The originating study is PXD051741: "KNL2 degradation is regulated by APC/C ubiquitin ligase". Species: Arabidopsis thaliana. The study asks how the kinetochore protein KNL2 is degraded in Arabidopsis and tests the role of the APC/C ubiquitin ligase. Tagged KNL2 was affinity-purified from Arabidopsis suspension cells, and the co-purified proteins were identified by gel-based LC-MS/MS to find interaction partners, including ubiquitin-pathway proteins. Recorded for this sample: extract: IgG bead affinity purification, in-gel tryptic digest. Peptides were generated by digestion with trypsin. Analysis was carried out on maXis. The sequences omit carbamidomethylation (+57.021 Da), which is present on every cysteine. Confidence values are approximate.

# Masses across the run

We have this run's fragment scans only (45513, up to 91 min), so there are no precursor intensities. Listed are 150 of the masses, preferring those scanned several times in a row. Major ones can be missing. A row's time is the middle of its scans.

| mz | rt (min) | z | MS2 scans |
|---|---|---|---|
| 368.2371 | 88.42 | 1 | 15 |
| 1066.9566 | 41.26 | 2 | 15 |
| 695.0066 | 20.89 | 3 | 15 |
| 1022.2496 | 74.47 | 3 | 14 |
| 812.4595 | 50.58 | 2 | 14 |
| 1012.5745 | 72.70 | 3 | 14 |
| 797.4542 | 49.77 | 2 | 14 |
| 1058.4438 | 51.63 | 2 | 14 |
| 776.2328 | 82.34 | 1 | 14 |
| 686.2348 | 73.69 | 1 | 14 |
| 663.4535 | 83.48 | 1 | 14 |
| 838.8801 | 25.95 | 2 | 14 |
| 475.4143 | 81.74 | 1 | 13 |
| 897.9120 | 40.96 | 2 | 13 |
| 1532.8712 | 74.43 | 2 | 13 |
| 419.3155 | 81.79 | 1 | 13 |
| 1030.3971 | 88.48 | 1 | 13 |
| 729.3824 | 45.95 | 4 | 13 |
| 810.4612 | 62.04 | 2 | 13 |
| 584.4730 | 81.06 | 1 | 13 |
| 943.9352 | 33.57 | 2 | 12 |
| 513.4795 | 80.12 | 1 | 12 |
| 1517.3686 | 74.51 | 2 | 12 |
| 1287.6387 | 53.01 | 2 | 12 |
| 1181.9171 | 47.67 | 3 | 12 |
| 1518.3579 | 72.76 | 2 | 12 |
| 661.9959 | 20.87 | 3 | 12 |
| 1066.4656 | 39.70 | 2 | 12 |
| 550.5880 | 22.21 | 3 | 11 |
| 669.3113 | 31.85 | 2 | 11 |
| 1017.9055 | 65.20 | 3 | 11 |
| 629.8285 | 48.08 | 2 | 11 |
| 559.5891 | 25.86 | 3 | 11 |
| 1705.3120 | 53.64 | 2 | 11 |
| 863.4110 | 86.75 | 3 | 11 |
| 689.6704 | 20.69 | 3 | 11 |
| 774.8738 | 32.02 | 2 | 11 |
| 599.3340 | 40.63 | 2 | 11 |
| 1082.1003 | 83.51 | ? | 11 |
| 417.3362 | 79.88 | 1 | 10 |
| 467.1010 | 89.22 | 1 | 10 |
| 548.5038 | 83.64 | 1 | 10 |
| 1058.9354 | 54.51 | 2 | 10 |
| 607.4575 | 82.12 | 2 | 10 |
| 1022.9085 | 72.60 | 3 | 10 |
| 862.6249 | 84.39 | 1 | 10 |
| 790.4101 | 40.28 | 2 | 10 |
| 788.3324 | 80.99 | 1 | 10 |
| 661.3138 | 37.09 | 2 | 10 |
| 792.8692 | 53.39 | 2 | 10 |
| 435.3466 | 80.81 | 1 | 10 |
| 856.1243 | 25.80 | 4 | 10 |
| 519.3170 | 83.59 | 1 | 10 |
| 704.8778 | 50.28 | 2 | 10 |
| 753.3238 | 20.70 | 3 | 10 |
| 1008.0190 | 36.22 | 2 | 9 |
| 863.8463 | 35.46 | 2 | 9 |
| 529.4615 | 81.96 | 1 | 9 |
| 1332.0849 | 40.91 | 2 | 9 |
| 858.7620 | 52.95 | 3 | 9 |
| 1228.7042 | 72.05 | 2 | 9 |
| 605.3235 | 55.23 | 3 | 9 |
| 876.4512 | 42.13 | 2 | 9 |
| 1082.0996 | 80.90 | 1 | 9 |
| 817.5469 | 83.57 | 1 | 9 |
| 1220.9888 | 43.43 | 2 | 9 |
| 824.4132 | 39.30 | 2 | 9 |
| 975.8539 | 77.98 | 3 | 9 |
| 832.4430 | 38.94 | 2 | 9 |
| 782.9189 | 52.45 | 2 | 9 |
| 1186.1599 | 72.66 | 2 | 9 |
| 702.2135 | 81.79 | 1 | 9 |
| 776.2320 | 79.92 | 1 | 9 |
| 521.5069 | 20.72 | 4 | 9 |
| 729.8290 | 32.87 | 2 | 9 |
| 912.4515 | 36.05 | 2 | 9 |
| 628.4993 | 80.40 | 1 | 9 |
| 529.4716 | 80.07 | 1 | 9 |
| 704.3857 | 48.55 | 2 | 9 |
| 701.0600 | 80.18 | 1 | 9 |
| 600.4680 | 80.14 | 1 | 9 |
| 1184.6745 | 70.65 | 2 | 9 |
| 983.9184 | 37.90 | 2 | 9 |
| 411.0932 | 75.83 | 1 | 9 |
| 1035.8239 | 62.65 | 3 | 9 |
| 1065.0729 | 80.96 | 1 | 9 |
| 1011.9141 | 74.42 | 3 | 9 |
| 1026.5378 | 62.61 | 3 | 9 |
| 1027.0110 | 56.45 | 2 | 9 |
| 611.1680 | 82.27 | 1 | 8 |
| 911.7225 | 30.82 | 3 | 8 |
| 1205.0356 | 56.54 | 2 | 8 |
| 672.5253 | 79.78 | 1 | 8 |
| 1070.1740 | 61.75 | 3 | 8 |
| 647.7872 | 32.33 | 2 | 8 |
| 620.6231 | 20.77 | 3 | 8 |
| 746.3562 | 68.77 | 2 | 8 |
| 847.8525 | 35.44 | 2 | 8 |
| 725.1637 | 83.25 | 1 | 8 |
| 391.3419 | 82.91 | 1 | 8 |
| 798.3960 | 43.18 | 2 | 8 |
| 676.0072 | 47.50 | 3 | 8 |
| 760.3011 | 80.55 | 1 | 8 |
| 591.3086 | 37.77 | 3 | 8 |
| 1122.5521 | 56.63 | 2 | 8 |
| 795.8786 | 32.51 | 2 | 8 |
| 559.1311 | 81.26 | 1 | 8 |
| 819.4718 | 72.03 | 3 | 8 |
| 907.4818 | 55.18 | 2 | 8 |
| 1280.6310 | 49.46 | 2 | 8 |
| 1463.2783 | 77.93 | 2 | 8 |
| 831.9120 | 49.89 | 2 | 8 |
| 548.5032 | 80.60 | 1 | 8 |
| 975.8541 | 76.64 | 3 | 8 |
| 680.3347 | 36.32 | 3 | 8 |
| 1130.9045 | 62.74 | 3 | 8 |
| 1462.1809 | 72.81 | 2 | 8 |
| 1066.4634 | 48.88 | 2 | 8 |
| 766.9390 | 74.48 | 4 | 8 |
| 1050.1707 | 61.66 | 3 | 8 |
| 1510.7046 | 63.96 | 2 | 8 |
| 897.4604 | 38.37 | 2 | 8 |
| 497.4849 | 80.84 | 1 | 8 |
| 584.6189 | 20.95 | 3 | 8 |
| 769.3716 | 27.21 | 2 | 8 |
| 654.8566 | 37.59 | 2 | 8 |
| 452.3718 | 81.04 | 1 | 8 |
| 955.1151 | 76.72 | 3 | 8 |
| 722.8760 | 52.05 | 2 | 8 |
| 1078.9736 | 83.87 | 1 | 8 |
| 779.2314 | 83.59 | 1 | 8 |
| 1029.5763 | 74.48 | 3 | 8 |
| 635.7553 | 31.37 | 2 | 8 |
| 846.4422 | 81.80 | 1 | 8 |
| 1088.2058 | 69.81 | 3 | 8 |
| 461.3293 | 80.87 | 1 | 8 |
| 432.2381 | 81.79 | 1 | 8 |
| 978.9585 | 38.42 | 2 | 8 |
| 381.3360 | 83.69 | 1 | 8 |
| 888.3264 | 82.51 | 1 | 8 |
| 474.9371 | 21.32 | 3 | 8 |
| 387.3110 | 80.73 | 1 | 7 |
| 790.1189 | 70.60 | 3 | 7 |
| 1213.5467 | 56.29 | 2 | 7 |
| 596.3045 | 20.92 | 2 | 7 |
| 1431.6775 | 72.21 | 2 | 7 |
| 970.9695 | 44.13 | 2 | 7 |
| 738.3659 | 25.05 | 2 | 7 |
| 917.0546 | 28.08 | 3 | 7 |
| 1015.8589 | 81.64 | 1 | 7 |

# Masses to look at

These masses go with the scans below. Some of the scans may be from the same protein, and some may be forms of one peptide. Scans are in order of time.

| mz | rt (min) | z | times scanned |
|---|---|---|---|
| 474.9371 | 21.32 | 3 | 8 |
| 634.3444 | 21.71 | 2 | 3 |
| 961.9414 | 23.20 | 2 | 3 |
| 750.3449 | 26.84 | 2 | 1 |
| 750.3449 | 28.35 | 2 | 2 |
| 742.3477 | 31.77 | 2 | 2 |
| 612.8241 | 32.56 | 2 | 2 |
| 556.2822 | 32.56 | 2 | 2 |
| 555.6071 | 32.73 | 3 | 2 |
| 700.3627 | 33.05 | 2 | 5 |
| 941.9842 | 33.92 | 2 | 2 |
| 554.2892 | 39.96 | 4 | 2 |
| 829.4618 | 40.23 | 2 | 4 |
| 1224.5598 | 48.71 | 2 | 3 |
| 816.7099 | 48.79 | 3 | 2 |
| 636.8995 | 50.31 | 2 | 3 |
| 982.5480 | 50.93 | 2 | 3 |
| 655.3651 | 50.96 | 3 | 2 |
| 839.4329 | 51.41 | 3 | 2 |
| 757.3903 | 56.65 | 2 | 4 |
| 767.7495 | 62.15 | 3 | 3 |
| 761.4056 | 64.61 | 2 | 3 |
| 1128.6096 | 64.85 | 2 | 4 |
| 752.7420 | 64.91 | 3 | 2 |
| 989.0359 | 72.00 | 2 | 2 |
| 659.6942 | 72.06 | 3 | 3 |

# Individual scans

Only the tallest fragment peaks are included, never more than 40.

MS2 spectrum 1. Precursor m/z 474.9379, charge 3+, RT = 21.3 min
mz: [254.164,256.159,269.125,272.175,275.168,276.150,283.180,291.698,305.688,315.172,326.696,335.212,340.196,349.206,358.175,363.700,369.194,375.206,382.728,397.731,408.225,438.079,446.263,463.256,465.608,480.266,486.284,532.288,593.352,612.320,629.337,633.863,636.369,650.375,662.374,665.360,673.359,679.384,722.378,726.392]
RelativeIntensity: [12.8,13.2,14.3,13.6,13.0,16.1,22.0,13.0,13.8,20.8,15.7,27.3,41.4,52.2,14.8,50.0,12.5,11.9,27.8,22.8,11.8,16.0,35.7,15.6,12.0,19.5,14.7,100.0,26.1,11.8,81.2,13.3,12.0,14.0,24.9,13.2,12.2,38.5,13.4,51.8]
Fragment annotation:
m/z 305.69: b5²⁺
m/z 315.17: y5²⁺
m/z 349.21: b6²⁺
m/z 358.18: int(PPY)
m/z 363.70: y6²⁺
m/z 397.73: b7²⁺
m/z 446.26: b8²⁺
m/z 480.27: b4-NH3
m/z 532.29: y4
m/z 593.35: b5-NH3
m/z 612.32: y5-NH3
m/z 629.34: y5
m/z 633.86: y11²⁺
m/z 726.39: y6
Top hit: RRPSLSPPPPYR
Match confidence: probable, 90%
Alternatives: none found

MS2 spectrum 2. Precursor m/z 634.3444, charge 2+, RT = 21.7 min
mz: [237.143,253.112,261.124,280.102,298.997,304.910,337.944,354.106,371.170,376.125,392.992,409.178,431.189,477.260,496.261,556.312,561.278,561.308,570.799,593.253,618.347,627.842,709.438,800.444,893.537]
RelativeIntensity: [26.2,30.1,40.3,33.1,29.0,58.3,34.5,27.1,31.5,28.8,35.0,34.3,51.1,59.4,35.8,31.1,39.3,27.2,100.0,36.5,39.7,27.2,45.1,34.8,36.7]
Fragment annotation:
m/z 261.12: b2
m/z 893.54: y7
Top hit: YPNKVYSQLR
Match confidence: unlikely, 30%
Alternatives: none found

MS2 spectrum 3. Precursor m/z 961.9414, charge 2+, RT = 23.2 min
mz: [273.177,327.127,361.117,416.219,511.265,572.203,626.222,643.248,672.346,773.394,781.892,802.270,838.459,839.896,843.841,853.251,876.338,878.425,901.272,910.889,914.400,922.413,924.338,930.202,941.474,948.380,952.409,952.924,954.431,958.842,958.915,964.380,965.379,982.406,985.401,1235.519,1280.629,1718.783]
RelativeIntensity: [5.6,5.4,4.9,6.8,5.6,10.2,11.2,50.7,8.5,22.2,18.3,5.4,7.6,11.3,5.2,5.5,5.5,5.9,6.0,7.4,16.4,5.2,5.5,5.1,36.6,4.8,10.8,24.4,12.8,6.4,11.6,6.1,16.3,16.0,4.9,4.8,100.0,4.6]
Fragment annotation:
m/z 327.13: int(NDP)
m/z 361.12: b3
m/z 416.22: y4
m/z 572.20: b5
m/z 626.22: b6-NH3
m/z 643.25: b6
m/z 672.35: y6
m/z 773.39: y7
m/z 781.89: y16²⁺
m/z 941.47: y9
m/z 952.92: precursor-H2O²⁺
m/z 964.38: b10-H2O
m/z 965.38: b10-NH3
m/z 982.41: b10
m/z 1280.63: y13
Top hit: MNDPNAPGGQPATQQSGPR
Match confidence: probable, 90%
Alternatives: none found

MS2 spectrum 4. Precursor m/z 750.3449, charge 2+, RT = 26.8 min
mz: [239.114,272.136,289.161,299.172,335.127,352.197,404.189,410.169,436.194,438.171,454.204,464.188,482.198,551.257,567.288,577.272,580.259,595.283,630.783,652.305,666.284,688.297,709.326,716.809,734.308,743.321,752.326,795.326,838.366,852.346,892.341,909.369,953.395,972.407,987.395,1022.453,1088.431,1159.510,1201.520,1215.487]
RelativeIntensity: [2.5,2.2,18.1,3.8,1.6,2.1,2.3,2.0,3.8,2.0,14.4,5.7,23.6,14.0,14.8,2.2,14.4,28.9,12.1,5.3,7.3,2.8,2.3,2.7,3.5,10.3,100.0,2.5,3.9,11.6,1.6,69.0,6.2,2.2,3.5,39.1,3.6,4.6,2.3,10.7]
Fragment annotation:
m/z 299.17: b3
m/z 666.28: y6
m/z 795.33: y7-H2O
m/z 987.40: y9
m/z 1088.43: y10
m/z 1201.52: y11
Top hit: AVQLTSSM[+15.9949]SASDMR
Match confidence: probable, 90%
Alternatives: none found

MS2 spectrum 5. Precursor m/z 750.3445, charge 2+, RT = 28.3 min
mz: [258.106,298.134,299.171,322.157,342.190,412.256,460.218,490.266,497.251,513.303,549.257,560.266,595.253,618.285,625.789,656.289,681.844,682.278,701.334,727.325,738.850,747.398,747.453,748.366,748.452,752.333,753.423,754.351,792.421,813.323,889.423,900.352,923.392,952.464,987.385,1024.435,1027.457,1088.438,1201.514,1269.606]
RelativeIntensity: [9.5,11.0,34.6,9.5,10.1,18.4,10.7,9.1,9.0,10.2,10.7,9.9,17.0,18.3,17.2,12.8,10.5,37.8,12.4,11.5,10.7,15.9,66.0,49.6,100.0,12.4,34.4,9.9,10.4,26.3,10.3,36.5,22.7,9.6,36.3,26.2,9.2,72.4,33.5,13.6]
Same precursor as scan 4. A modification may sit on another residue here, which would move the fragments between the two sites. Recurring here: that scan's b3, y9, y10 and y11.
Fragment annotation:
m/z 299.17: b3
m/z 322.16: y2
m/z 412.26: b4
m/z 460.22: y4-CH4SO
m/z 513.30: b5
m/z 595.25: y5
m/z 618.29: y6-CH4SO
m/z 656.29: y12-H2O²⁺
m/z 682.28: y6
m/z 813.32: y7
m/z 900.35: y8
m/z 923.39: y9-CH4SO
m/z 987.39: y9
m/z 1024.44: y10-CH4SO
m/z 1088.44: y10
m/z 1201.51: y11
Top hit: AVQLTSSMSASDM[+15.9949]R
Match confidence: confident, 99%
Alternatives: none found

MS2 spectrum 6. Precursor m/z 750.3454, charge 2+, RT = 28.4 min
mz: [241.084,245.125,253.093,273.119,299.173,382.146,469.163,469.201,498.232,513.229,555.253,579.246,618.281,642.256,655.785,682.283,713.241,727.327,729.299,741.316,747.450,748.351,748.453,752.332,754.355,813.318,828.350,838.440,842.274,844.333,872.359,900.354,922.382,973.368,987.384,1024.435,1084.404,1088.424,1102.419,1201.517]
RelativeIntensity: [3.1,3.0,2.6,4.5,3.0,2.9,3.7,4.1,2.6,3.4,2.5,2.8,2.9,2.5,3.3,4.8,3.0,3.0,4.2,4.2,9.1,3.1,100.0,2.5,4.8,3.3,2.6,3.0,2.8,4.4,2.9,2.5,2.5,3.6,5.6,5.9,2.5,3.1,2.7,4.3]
The same precursor as scan 4, but 2 min later. A modification may sit on another residue here, which would move the fragments between the two sites. The peaks in common include scan 4's b3, y9, y10 and y11.
Fragment annotation:
m/z 299.17: b3
m/z 618.28: y6-CH4SO
m/z 682.28: y6
m/z 813.32: y7
m/z 900.35: y8
m/z 987.38: y9
m/z 1024.44: y10-CH4SO
m/z 1088.42: y10
m/z 1201.52: y11
Top hit: AVQLTSSMSASDM[+15.9949]R
Match confidence: likely, 80%
Alternatives: AVQLTSSM[+15.9949]SASDMR - unlikely, 10%

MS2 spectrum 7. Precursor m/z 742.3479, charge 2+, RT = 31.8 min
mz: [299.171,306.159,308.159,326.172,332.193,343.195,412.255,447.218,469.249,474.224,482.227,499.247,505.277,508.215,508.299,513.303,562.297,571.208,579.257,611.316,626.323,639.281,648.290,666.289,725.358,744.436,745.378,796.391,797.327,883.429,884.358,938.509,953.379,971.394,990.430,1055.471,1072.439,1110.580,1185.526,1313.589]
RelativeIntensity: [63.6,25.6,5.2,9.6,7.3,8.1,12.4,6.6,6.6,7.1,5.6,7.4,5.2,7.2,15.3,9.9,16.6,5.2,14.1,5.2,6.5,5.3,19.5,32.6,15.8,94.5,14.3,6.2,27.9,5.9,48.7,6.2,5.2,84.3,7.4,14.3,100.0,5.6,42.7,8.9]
Compared with scan 5, this peptide measures about 15.99 Da lighter. The peaks in common include scan 5's b3, b4 and b5. Shifted by that mass: scan 5's y2 to 306.16, y5 to 579.26, y6 to 666.29, y7 to 797.33, y8 to 884.36.
Fragment annotation:
m/z 299.17: b3
m/z 306.16: y2
m/z 343.20: int(QLT)
m/z 412.26: b4
m/z 508.22: y4
m/z 513.30: b5
m/z 579.26: y5
m/z 648.29: y12-H2O²⁺
m/z 666.29: y6
m/z 797.33: y7
m/z 884.36: y8
m/z 953.38: y9-H2O
m/z 971.39: y9
m/z 1072.44: y10
m/z 1185.53: y11
m/z 1313.59: y12
Top hit: AVQLTSSMSASDMR
Match confidence: confident, 99%
Alternatives: none found

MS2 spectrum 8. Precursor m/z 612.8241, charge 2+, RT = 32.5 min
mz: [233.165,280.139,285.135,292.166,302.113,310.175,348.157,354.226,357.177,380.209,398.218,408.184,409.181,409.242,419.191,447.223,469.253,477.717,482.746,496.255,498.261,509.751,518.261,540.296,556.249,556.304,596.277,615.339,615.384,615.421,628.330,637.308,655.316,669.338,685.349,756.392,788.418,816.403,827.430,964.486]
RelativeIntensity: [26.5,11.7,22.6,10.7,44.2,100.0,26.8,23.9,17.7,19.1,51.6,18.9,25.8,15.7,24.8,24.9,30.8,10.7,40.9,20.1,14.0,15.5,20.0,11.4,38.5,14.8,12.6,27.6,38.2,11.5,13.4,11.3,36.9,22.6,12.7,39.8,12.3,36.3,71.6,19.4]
Fragment annotation:
m/z 233.17: a2
m/z 280.14: int(HAA)
m/z 285.14: int(FH)
m/z 292.17: y2-H2O
m/z 310.18: y2
m/z 348.16: int(AEF)
m/z 380.21: b3-H2O
m/z 398.22: b3
m/z 409.18: int(HAAE)
m/z 409.24: y3
m/z 419.19: int(AAEF)
m/z 447.22: int(AEFV)
m/z 469.25: b4
m/z 482.75: y8²⁺
m/z 540.30: b5
m/z 556.30: y4
m/z 669.34: b6
m/z 685.35: y5
m/z 756.39: y6
m/z 816.40: b7
m/z 827.43: y7
m/z 964.49: y8
Top hit: LFHAAEFVYK
Match confidence: confident, 99%
Alternatives: none found

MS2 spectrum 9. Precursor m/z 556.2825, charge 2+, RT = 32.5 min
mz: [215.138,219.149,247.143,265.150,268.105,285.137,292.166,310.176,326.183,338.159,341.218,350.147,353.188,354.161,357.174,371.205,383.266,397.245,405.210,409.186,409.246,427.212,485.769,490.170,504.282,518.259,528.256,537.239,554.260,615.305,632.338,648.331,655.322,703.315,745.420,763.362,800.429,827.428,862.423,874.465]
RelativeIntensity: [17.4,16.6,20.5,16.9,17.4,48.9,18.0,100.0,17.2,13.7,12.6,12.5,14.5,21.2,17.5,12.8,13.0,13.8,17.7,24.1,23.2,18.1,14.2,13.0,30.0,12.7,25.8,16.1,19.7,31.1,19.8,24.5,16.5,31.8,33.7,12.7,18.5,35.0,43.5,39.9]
Against scan 8, the neutral mass is about 113.08 Da lighter. Shared peaks include that scan's y2, y3 and y7. Shifted by that mass: that scan's b3 to 285.14 (b2 here), b5 to 427.21 (b4 here), b7 to 703.32 (b6 here).
Fragment annotation:
m/z 285.14: b2
m/z 292.17: y2-H2O
m/z 310.18: y2
m/z 338.16: b3-H2O
m/z 405.21: y7-H2O²⁺
m/z 409.19: int(HAAE)
m/z 409.25: y3
m/z 427.21: b4
m/z 703.32: b6
m/z 827.43: y7
Top hit: FHAAEFVYK
Match confidence: probable, 95%
Alternatives: none found

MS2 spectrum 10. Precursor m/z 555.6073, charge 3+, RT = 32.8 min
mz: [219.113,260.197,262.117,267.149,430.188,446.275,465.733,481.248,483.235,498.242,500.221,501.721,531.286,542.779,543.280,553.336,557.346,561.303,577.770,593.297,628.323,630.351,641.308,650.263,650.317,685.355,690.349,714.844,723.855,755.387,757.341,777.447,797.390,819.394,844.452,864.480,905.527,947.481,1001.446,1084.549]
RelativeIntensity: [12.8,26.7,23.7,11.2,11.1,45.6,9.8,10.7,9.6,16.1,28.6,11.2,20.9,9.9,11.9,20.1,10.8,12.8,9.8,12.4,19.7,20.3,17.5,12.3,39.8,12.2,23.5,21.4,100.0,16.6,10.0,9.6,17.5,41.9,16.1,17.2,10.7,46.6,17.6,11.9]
Fragment annotation:
m/z 219.11: b2
m/z 260.20: y2
m/z 262.12: int(FN)
m/z 446.28: y3
m/z 465.73: y7-NH3²⁺
m/z 542.78: y8²⁺
m/z 543.28: y8²⁺ isotope
m/z 561.30: y4
m/z 593.30: y9²⁺
m/z 641.31: y10-H2O²⁺
m/z 650.32: y10²⁺
m/z 690.35: y5
m/z 714.84: y11-H2O²⁺
m/z 723.86: y11²⁺
m/z 797.39: y12²⁺
m/z 819.39: y6
m/z 947.48: y7
m/z 1084.55: y8
Top hit: AFFNTHKEEDWLK
Match confidence: confident, 99%
Alternatives: none found

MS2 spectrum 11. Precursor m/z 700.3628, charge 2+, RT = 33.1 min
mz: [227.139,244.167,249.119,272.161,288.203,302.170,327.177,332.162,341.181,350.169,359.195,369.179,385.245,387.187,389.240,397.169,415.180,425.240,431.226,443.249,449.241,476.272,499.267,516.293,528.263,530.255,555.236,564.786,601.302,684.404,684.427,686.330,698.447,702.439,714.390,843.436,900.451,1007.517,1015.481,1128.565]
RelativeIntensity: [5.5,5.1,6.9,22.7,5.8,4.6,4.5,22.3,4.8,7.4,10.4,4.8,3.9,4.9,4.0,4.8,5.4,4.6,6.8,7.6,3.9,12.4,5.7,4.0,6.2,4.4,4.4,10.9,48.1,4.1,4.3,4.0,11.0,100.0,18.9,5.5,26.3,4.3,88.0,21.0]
Fragment annotation:
m/z 244.17: a3
m/z 272.16: b3
m/z 385.25: b4
m/z 415.18: int(LN[+0.9840]GE)
m/z 564.79: y10²⁺
m/z 601.30: y5
m/z 686.33: b7
m/z 714.39: y6
m/z 843.44: y7
m/z 900.45: y8
m/z 1015.48: y9
m/z 1128.57: y10
Top hit: SAILN[+0.9840]GELPQNSR
Match confidence: confident, 99%
Alternatives: none found

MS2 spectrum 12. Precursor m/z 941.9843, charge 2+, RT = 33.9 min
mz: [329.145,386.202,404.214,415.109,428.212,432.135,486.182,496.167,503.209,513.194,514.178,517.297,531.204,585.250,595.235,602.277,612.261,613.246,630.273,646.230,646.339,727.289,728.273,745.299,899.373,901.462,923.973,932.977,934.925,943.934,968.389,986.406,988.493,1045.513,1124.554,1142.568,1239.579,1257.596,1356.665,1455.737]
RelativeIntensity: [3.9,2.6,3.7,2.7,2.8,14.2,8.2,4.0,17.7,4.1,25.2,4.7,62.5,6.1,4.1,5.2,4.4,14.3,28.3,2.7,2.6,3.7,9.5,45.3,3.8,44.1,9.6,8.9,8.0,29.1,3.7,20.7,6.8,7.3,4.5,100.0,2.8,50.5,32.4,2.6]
Fragment annotation:
m/z 329.15: y2
m/z 932.98: precursor-H2O²⁺
m/z 988.49: b9
m/z 1239.58: y11-H2O
m/z 1257.60: y11
m/z 1356.67: y12
Top hit: SLKTPVSDCVIGIPSYF
Match confidence: possible, 40%
Alternatives: none found

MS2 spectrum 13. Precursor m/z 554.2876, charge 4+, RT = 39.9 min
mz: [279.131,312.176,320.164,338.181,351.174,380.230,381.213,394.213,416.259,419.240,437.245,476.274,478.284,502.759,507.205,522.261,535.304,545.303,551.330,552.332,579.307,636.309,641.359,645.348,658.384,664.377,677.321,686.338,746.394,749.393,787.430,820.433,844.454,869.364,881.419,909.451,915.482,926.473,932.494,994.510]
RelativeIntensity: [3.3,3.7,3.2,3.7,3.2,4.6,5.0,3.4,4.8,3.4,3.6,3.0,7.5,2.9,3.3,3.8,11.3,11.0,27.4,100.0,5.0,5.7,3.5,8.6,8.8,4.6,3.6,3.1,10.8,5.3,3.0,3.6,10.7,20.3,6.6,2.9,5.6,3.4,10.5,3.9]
Fragment annotation:
m/z 312.18: y2
m/z 338.18: b3
m/z 419.24: b4-H2O
m/z 437.25: b4
m/z 522.26: y9-NH3²⁺
m/z 579.31: y10²⁺
m/z 636.31: y11-NH3²⁺
m/z 645.35: y5
m/z 664.38: b6
m/z 746.39: y6
m/z 909.45: b8-NH3
m/z 926.47: b8
m/z 932.49: y8
Top hit: VHTVINFDMPQSVTGYIHR
Match confidence: probable, 90%
Alternatives: none found

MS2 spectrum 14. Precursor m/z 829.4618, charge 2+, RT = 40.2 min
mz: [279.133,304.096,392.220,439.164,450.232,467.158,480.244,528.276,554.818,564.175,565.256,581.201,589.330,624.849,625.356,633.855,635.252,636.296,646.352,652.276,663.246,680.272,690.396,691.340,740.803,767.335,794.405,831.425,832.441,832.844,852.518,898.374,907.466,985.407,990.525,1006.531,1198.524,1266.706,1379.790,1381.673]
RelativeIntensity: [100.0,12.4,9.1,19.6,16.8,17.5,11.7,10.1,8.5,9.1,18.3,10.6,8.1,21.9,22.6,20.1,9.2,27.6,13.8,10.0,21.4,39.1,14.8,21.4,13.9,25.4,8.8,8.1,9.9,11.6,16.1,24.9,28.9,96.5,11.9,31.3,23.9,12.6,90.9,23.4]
Fragment annotation:
m/z 279.13: y2
m/z 392.22: y3
m/z 554.82: b10²⁺
m/z 589.33: b11-H2O²⁺
m/z 624.85: b12-H2O²⁺
m/z 625.36: b12-H2O²⁺ isotope
m/z 633.86: b12²⁺
m/z 690.40: b13²⁺
m/z 852.52: b8
m/z 1266.71: b12
m/z 1379.79: b13
Top hit: GIEKPTLIQQSAIPY
Match confidence: likely, 70%
Alternatives: none found

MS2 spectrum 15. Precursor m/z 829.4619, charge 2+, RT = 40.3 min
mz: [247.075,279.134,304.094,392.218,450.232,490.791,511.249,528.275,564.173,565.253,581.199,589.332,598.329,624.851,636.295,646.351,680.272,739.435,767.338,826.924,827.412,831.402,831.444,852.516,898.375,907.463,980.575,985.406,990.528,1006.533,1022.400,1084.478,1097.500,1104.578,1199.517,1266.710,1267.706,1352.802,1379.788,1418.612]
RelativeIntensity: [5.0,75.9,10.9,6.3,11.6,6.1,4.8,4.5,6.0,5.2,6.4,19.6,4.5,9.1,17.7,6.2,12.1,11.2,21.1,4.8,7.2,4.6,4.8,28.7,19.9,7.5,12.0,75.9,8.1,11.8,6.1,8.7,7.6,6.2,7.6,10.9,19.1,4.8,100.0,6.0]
Fragment annotation:
m/z 279.13: y2
m/z 392.22: y3
m/z 490.79: b9²⁺
m/z 589.33: b11-H2O²⁺
m/z 624.85: b12-H2O²⁺
m/z 739.44: b7
m/z 852.52: b8
m/z 980.58: b9
m/z 1266.71: b12
m/z 1379.79: b13
Top hit: GIEKPTLIQQSAIPY
Match confidence: probable, 90%
Alternatives: none found

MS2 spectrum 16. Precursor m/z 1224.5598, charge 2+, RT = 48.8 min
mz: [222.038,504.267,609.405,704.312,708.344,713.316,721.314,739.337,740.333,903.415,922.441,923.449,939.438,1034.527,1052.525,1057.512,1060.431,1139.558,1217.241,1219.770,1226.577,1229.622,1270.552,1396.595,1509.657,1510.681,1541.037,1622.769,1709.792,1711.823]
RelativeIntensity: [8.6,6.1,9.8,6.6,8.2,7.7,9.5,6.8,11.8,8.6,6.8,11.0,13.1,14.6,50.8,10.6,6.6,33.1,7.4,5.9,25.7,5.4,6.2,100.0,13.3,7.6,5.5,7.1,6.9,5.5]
Fragment annotation:
m/z 504.27: y4
m/z 708.34: y6
m/z 721.31: b8-H2O
m/z 739.34: b8
m/z 939.44: b10
m/z 1034.53: b11-H2O
m/z 1052.53: b11
m/z 1139.56: b12
m/z 1396.60: y12
m/z 1509.66: y13
m/z 1622.77: y14
m/z 1709.79: y15
Top hit: AYSSGSSVSLISPDEMEGFEDIK
Match confidence: probable, 90%
Alternatives: none found

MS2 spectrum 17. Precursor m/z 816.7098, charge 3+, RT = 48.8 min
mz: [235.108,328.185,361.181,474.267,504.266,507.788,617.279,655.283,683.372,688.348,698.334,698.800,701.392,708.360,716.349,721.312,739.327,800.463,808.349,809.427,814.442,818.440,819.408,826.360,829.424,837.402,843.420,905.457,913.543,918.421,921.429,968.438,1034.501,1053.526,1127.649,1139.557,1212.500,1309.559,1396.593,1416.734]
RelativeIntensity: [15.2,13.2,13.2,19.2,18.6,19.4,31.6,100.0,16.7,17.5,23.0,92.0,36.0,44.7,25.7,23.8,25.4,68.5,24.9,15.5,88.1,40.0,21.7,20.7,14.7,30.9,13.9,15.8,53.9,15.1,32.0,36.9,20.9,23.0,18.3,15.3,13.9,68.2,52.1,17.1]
The same neutral mass as scan 16, at another charge and at about the same time. Recurring here: scan 16's b8, b12, y4, y6 and y12.
Fragment annotation:
m/z 235.11: b2
m/z 504.27: y4
m/z 655.28: y11²⁺
m/z 698.80: y12²⁺
m/z 708.36: y6
m/z 721.31: b8-H2O
m/z 739.33: b8
m/z 808.35: b9-H2O
m/z 826.36: b9
m/z 837.40: y7
m/z 921.43: b10-H2O
m/z 968.44: y8
m/z 1139.56: b12
m/z 1212.50: y10
m/z 1309.56: y11
m/z 1396.59: y12
Top hit: AYSSGSSVSLISPDEMEGFEDIK
Match confidence: probable, 90%
Alternatives: none found

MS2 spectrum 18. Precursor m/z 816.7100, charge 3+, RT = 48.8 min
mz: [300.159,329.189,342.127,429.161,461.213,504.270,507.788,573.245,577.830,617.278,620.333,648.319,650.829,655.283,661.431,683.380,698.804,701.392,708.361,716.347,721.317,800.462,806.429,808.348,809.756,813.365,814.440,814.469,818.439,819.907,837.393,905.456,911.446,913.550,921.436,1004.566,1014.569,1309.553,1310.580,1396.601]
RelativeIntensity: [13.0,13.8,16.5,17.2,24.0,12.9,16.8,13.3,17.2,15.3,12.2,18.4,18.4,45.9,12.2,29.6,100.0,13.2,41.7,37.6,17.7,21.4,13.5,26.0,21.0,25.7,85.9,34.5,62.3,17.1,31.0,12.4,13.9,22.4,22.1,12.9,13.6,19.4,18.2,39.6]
The same precursor as scan 17 and at about the same time. The peaks in common include that scan's y4, y6, y7, y11, y11²⁺, y12 and y12²⁺.
Fragment annotation:
m/z 429.16: int(SPDE)
m/z 504.27: y4
m/z 655.28: y11²⁺
m/z 698.80: y12²⁺
m/z 708.36: y6
m/z 721.32: b8-H2O
m/z 808.35: b9-H2O
m/z 837.39: y7
m/z 921.44: b10-H2O
m/z 1309.55: y11
m/z 1396.60: y12
Top hit: AYSSGSSVSLISPDEMEGFEDIK
Match confidence: possible, 60%
Alternatives: none found

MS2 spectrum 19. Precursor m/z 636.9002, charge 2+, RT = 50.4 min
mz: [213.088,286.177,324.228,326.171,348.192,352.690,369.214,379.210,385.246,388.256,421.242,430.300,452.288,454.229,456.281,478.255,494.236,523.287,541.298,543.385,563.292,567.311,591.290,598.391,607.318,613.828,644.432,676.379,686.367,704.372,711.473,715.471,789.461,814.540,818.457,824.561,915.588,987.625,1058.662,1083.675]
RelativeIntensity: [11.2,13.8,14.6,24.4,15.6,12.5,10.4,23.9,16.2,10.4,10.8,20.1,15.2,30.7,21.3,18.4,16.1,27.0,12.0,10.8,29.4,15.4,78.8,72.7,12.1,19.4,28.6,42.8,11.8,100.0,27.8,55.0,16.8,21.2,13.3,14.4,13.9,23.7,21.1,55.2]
Fragment annotation:
m/z 286.18: b3
m/z 388.26: y3
m/z 598.39: y5
m/z 711.47: y6
m/z 824.56: y7
m/z 987.63: y8
m/z 1058.66: y9
Top hit: TLAYLLPLLQK
Match confidence: confident, 99%
Alternatives: none found

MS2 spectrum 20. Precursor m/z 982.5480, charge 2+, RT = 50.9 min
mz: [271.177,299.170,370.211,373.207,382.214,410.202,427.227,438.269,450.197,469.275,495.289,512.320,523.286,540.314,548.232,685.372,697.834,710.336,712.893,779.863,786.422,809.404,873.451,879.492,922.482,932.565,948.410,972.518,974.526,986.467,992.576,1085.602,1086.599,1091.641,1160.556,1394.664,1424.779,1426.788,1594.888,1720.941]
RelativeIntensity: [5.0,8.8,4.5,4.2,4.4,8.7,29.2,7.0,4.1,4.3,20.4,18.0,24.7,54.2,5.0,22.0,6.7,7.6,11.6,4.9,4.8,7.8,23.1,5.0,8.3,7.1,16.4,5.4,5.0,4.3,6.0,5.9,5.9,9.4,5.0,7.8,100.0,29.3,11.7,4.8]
Fragment annotation:
m/z 271.18: a3
m/z 299.17: b3
m/z 370.21: b4
m/z 410.20: b5-NH3
m/z 427.23: b5
m/z 512.32: a6
m/z 523.29: b6-NH3
m/z 540.31: b6
m/z 685.37: y6
m/z 712.89: y13²⁺
m/z 786.42: y7
m/z 873.45: y8
m/z 879.49: b9
m/z 972.52: y9
m/z 992.58: b10
m/z 1085.60: y10
m/z 1086.60: y10 isotope
m/z 1091.64: b11
m/z 1424.78: y13
m/z 1594.89: y15
m/z 1720.94: b17
Top hit: NALAGLPEILVSTPACIPK
Match confidence: confident, 99%
Alternatives: none found

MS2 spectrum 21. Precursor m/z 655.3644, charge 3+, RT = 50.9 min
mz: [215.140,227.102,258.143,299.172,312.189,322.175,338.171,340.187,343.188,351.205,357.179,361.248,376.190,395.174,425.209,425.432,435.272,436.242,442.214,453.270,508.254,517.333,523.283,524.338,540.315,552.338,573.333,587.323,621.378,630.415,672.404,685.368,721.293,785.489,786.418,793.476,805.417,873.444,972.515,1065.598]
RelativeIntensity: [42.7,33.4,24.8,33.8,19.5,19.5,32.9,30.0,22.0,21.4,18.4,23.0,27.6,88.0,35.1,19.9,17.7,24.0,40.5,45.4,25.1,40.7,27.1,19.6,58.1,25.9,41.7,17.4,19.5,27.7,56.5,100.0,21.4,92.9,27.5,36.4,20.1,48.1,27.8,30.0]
Same neutral mass as scan 20, at another charge and at about the same time. Shared peaks include scan 20's b3, b6, y6, y7, y8 and y9.
Fragment annotation:
m/z 299.17: b3
m/z 322.18: int(LPE-H2O)
m/z 340.19: int(LPE)
m/z 343.19: y6²⁺
m/z 442.21: int(PACI)
m/z 453.27: int(LPEI)
m/z 523.28: b6-NH3
m/z 540.32: b6
m/z 552.34: int(PEILV)
m/z 685.37: y6
m/z 786.42: y7
m/z 873.44: y8
m/z 972.52: y9
Top hit: NALAGLPEILVSTPACIPK
Match confidence: probable, 90%
Alternatives: none found

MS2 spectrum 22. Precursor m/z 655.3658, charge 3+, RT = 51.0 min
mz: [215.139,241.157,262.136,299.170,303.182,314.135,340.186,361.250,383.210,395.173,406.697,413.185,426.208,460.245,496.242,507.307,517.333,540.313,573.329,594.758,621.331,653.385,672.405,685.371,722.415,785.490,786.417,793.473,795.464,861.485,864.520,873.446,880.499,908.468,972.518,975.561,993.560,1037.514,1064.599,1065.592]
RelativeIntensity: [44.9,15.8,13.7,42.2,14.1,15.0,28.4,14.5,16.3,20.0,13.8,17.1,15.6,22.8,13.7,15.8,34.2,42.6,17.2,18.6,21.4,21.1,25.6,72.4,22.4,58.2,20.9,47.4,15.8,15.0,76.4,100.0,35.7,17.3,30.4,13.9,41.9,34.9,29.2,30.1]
Same precursor as scan 21 and at about the same time. Recurring here: that scan's b3, b6, y6, y7, y8 and y9.
Fragment annotation:
m/z 299.17: b3
m/z 340.19: int(LPE)
m/z 540.31: b6
m/z 685.37: y6
m/z 786.42: y7
m/z 861.49: b9-H2O
m/z 873.45: y8
m/z 972.52: y9
Top hit: NALAGLPEILVSTPACIPK
Match confidence: probable, 90%
Alternatives: none found
Likely interfering peptide: EIAEAYLGVTIK (2+, m/z 653.87): y5 517.33, y8 864.52, y9 993.56, y10 1064.60

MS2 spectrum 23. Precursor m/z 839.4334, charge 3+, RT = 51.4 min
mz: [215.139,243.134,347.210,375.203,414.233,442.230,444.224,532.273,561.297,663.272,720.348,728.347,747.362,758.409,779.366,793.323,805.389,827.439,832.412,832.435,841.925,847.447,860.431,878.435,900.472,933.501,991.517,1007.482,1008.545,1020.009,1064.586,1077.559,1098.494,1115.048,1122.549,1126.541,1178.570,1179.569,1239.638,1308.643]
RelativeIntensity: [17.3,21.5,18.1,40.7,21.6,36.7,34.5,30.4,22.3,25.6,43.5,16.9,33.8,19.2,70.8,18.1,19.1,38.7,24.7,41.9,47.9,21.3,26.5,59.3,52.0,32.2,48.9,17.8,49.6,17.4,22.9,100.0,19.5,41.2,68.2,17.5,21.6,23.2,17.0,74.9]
Fragment annotation: none made
Top hit: unassigned

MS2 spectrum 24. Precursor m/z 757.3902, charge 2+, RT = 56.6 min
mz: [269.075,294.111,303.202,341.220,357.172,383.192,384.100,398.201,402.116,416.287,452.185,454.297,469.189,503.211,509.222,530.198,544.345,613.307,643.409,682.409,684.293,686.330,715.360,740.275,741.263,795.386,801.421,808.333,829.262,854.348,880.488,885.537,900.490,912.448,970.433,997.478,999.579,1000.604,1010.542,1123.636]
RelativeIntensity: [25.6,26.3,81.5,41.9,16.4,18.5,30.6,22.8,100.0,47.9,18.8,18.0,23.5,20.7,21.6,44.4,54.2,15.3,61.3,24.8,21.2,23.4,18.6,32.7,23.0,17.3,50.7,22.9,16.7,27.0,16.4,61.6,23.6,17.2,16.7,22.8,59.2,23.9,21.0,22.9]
Fragment annotation: none made
Top hit: no peptide assigned

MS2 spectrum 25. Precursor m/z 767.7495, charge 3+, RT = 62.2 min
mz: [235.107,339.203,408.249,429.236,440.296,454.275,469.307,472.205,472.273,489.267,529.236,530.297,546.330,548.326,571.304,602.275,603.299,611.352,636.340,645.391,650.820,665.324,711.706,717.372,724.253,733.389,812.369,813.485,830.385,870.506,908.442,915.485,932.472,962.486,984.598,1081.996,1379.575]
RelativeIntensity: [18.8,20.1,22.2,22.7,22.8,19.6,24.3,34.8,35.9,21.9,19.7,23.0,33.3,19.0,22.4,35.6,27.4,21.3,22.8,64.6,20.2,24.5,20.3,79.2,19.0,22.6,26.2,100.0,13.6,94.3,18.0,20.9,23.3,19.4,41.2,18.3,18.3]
Fragment annotation:
m/z 235.11: a2
m/z 339.20: int(LGPA)
m/z 489.27: b4
m/z 546.33: y5
m/z 645.39: y6
m/z 717.37: b6
m/z 813.49: y8
m/z 870.51: y9
m/z 932.47: b8
Top hit: DFLLDLQSGTLDLGPAVTALNK
Match confidence: probable, 90%
Alternatives: none found

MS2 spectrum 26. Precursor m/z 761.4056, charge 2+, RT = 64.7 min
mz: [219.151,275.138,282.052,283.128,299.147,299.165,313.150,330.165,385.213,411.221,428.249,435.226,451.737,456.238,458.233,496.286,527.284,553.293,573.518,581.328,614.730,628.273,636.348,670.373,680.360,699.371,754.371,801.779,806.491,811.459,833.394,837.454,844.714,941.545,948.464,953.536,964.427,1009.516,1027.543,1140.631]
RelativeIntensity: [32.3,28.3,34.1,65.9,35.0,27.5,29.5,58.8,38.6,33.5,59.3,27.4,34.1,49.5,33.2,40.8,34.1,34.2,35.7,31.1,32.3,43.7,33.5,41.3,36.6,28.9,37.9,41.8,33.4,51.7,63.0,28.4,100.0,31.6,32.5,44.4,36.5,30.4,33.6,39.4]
Fragment annotation:
m/z 283.13: y2
m/z 428.25: a5
m/z 456.24: b5
m/z 680.36: b7-H2O
m/z 811.46: b8
m/z 1009.52: b10-H2O
m/z 1027.54: b10
m/z 1140.63: b11
Top hit: GLEGVELLDTLVTY
Match confidence: probable, 85%
Alternatives: none found

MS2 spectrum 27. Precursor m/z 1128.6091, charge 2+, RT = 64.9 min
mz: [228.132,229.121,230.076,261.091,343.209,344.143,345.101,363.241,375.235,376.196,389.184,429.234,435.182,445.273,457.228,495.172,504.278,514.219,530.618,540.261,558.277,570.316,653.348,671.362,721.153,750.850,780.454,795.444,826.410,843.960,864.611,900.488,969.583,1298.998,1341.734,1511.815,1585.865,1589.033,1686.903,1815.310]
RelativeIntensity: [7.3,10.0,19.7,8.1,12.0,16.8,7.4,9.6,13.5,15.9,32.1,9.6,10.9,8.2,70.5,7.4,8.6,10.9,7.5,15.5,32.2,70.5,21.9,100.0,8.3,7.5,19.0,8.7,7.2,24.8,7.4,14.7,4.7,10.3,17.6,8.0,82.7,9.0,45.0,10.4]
Fragment annotation:
m/z 229.12: b2
m/z 344.14: b3
m/z 375.24: y3
m/z 429.23: a4
m/z 457.23: b4
m/z 504.28: y4
m/z 570.32: b5
m/z 653.35: b6-H2O
m/z 671.36: b6
m/z 843.96: y15²⁺
m/z 900.49: y16²⁺
m/z 1341.73: y12
m/z 1585.87: y14
m/z 1686.90: y15
Top hit: DIDIITPFPLLTENAVESLR
Match confidence: probable, 90%
Alternatives: none found

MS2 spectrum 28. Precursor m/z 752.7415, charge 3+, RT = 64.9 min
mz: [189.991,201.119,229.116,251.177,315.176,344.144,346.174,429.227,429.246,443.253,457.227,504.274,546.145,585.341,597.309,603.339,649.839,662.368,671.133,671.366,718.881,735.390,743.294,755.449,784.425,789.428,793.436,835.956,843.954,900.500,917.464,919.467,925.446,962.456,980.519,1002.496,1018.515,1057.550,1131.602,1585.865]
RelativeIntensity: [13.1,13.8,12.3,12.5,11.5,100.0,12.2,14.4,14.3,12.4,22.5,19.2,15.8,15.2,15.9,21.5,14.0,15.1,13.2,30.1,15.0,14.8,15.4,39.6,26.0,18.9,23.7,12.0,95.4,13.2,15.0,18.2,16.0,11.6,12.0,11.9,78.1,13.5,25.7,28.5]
Same neutral mass as scan 27, at another charge and at about the same time. Recurring here: scan 27's b2, b3, b4, b6, y4, y14, y15²⁺ and y16²⁺.
Fragment annotation:
m/z 201.12: a2
m/z 229.12: b2
m/z 344.14: b3
m/z 346.17: int(TPF)
m/z 457.23: b4
m/z 504.27: y4
m/z 585.34: y5-H2O
m/z 603.34: y5
m/z 662.37: y12-H2O²⁺
m/z 671.37: b6
m/z 784.43: y14-H2O²⁺
m/z 793.44: y14²⁺
m/z 843.95: y15²⁺
m/z 900.50: y16²⁺
m/z 917.46: y8
m/z 1018.52: y9
m/z 1131.60: y10
m/z 1585.87: y14
Top hit: DIDIITPFPLLTENAVESLR
Match confidence: confident, 99%
Alternatives: none found

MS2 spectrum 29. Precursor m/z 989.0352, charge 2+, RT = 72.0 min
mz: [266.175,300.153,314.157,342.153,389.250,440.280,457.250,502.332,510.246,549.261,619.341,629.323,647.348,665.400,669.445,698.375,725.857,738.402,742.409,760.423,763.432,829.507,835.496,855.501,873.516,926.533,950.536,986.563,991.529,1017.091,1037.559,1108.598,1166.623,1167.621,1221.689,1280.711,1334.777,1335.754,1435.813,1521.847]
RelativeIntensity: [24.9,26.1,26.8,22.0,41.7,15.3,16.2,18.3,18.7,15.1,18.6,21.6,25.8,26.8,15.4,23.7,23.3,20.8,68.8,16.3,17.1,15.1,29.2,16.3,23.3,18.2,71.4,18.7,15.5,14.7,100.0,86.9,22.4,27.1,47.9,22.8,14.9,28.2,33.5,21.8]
Fragment annotation:
m/z 300.15: b3
m/z 457.25: y3-NH3
m/z 619.34: y4-H2O
m/z 698.38: b7
m/z 738.40: y5
m/z 950.54: y7
m/z 1166.62: y9
m/z 1167.62: y9 isotope
m/z 1221.69: b12-H2O
m/z 1521.85: y12
Top hit: GLEGVELLDTLVTYLWR
Match confidence: probable, 90%
Alternatives: none found

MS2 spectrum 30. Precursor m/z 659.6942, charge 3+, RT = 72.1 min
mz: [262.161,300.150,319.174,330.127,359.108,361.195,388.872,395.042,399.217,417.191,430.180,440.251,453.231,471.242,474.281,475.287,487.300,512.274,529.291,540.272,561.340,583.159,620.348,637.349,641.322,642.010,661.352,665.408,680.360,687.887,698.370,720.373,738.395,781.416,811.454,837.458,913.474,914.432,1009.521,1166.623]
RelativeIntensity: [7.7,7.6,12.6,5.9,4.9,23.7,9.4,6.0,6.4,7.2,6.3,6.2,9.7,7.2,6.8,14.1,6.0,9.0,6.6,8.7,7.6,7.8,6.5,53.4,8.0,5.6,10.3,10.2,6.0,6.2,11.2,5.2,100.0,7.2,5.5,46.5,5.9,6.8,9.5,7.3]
Same neutral mass as scan 29, at another charge and at about the same time. Recurring here: that scan's b3, b7, y5 and y9.
Fragment annotation:
m/z 300.15: b3
m/z 319.17: y4²⁺
m/z 361.20: y2
m/z 471.24: int(ELLD)
m/z 474.28: y3
m/z 637.35: y4
m/z 680.36: b7-H2O
m/z 687.89: y11-H2O²⁺
m/z 698.37: b7
m/z 720.37: y5-H2O
m/z 738.40: y5
m/z 811.45: b8
m/z 837.46: y6
m/z 1009.52: b10-H2O
m/z 1166.62: y9
Top hit: GLEGVELLDTLVTYLWR
Match confidence: confident, 99%
Alternatives: none found

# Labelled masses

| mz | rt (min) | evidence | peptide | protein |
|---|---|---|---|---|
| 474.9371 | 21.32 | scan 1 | RRPSLSPPPPYR | SE |
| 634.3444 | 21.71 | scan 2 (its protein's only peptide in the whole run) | YPNKVYSQLR (only a guess) | HSP70-17, if the peptide is right (rests on one peptide) |
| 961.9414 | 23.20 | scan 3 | MNDPNAPGGQPATQQSGPR | SE |
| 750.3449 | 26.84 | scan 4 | AVQLTSSM[+15.9949]SASDMR | RH16 |
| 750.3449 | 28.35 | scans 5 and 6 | AVQLTSSMSASDM[+15.9949]R | RH16 |
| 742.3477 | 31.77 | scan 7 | AVQLTSSMSASDMR | RH16 |
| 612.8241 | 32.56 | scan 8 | LFHAAEFVYK | SE |
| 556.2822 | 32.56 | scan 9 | FHAAEFVYK | SE |
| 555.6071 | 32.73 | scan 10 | AFFNTHKEEDWLK | SE |
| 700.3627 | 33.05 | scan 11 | SAILN[+0.9840]GELPQNSR | RH16 |
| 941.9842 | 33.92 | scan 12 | SLKTPVSDCVIGIPSYF (only a guess) | HSP70-16, if the peptide is right |
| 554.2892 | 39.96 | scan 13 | VHTVINFDMPQSVTGYIHR | RH16 |
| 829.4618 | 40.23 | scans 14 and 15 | GIEKPTLIQQSAIPY | RH16 |
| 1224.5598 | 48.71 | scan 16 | AYSSGSSVSLISPDEMEGFEDIK | RH16 |
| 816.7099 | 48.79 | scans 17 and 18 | AYSSGSSVSLISPDEMEGFEDIK | RH16 |
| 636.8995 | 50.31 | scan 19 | TLAYLLPLLQK | RH16 |
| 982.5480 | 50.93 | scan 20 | NALAGLPEILVSTPACIPK | RH16 |
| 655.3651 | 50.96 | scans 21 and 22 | NALAGLPEILVSTPACIPK | RH16 |
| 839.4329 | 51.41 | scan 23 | unlabelled | - |
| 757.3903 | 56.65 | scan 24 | unlabelled | - |
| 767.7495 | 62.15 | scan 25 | DFLLDLQSGTLDLGPAVTALNK | SE |
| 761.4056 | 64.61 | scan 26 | GLEGVELLDTLVTY | SE |
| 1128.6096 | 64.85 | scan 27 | DIDIITPFPLLTENAVESLR | RH16 |
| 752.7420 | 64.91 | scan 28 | DIDIITPFPLLTENAVESLR | RH16 |
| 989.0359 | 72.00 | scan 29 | GLEGVELLDTLVTYLWR | SE |
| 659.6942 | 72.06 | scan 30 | GLEGVELLDTLVTYLWR | SE |

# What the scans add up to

- Scans 1, 3, 8, 9, 10, 25, 26, 29 and 30: 8 peptides of Serrate RNA effector molecule (SE, Q9ZVD0). These scans cover residues 87-98, 232-244, 269-290, 396-412, 508-517 and 544-562 of its 720 residues.
- Scans 4, 5, 6, 7, 11, 13, 15, 16, 17, 19, 20, 21, 22, 27 and 28: 8 peptides of DEAD-box ATP-dependent RNA helicase 16 (RH16, Q9SW44). These scans cover residues 65-79, 97-107, 153-185, 328-340, 405-423, 430-452 and 462-481 of its 626 residues. Scans 14 and 18 may belong here too.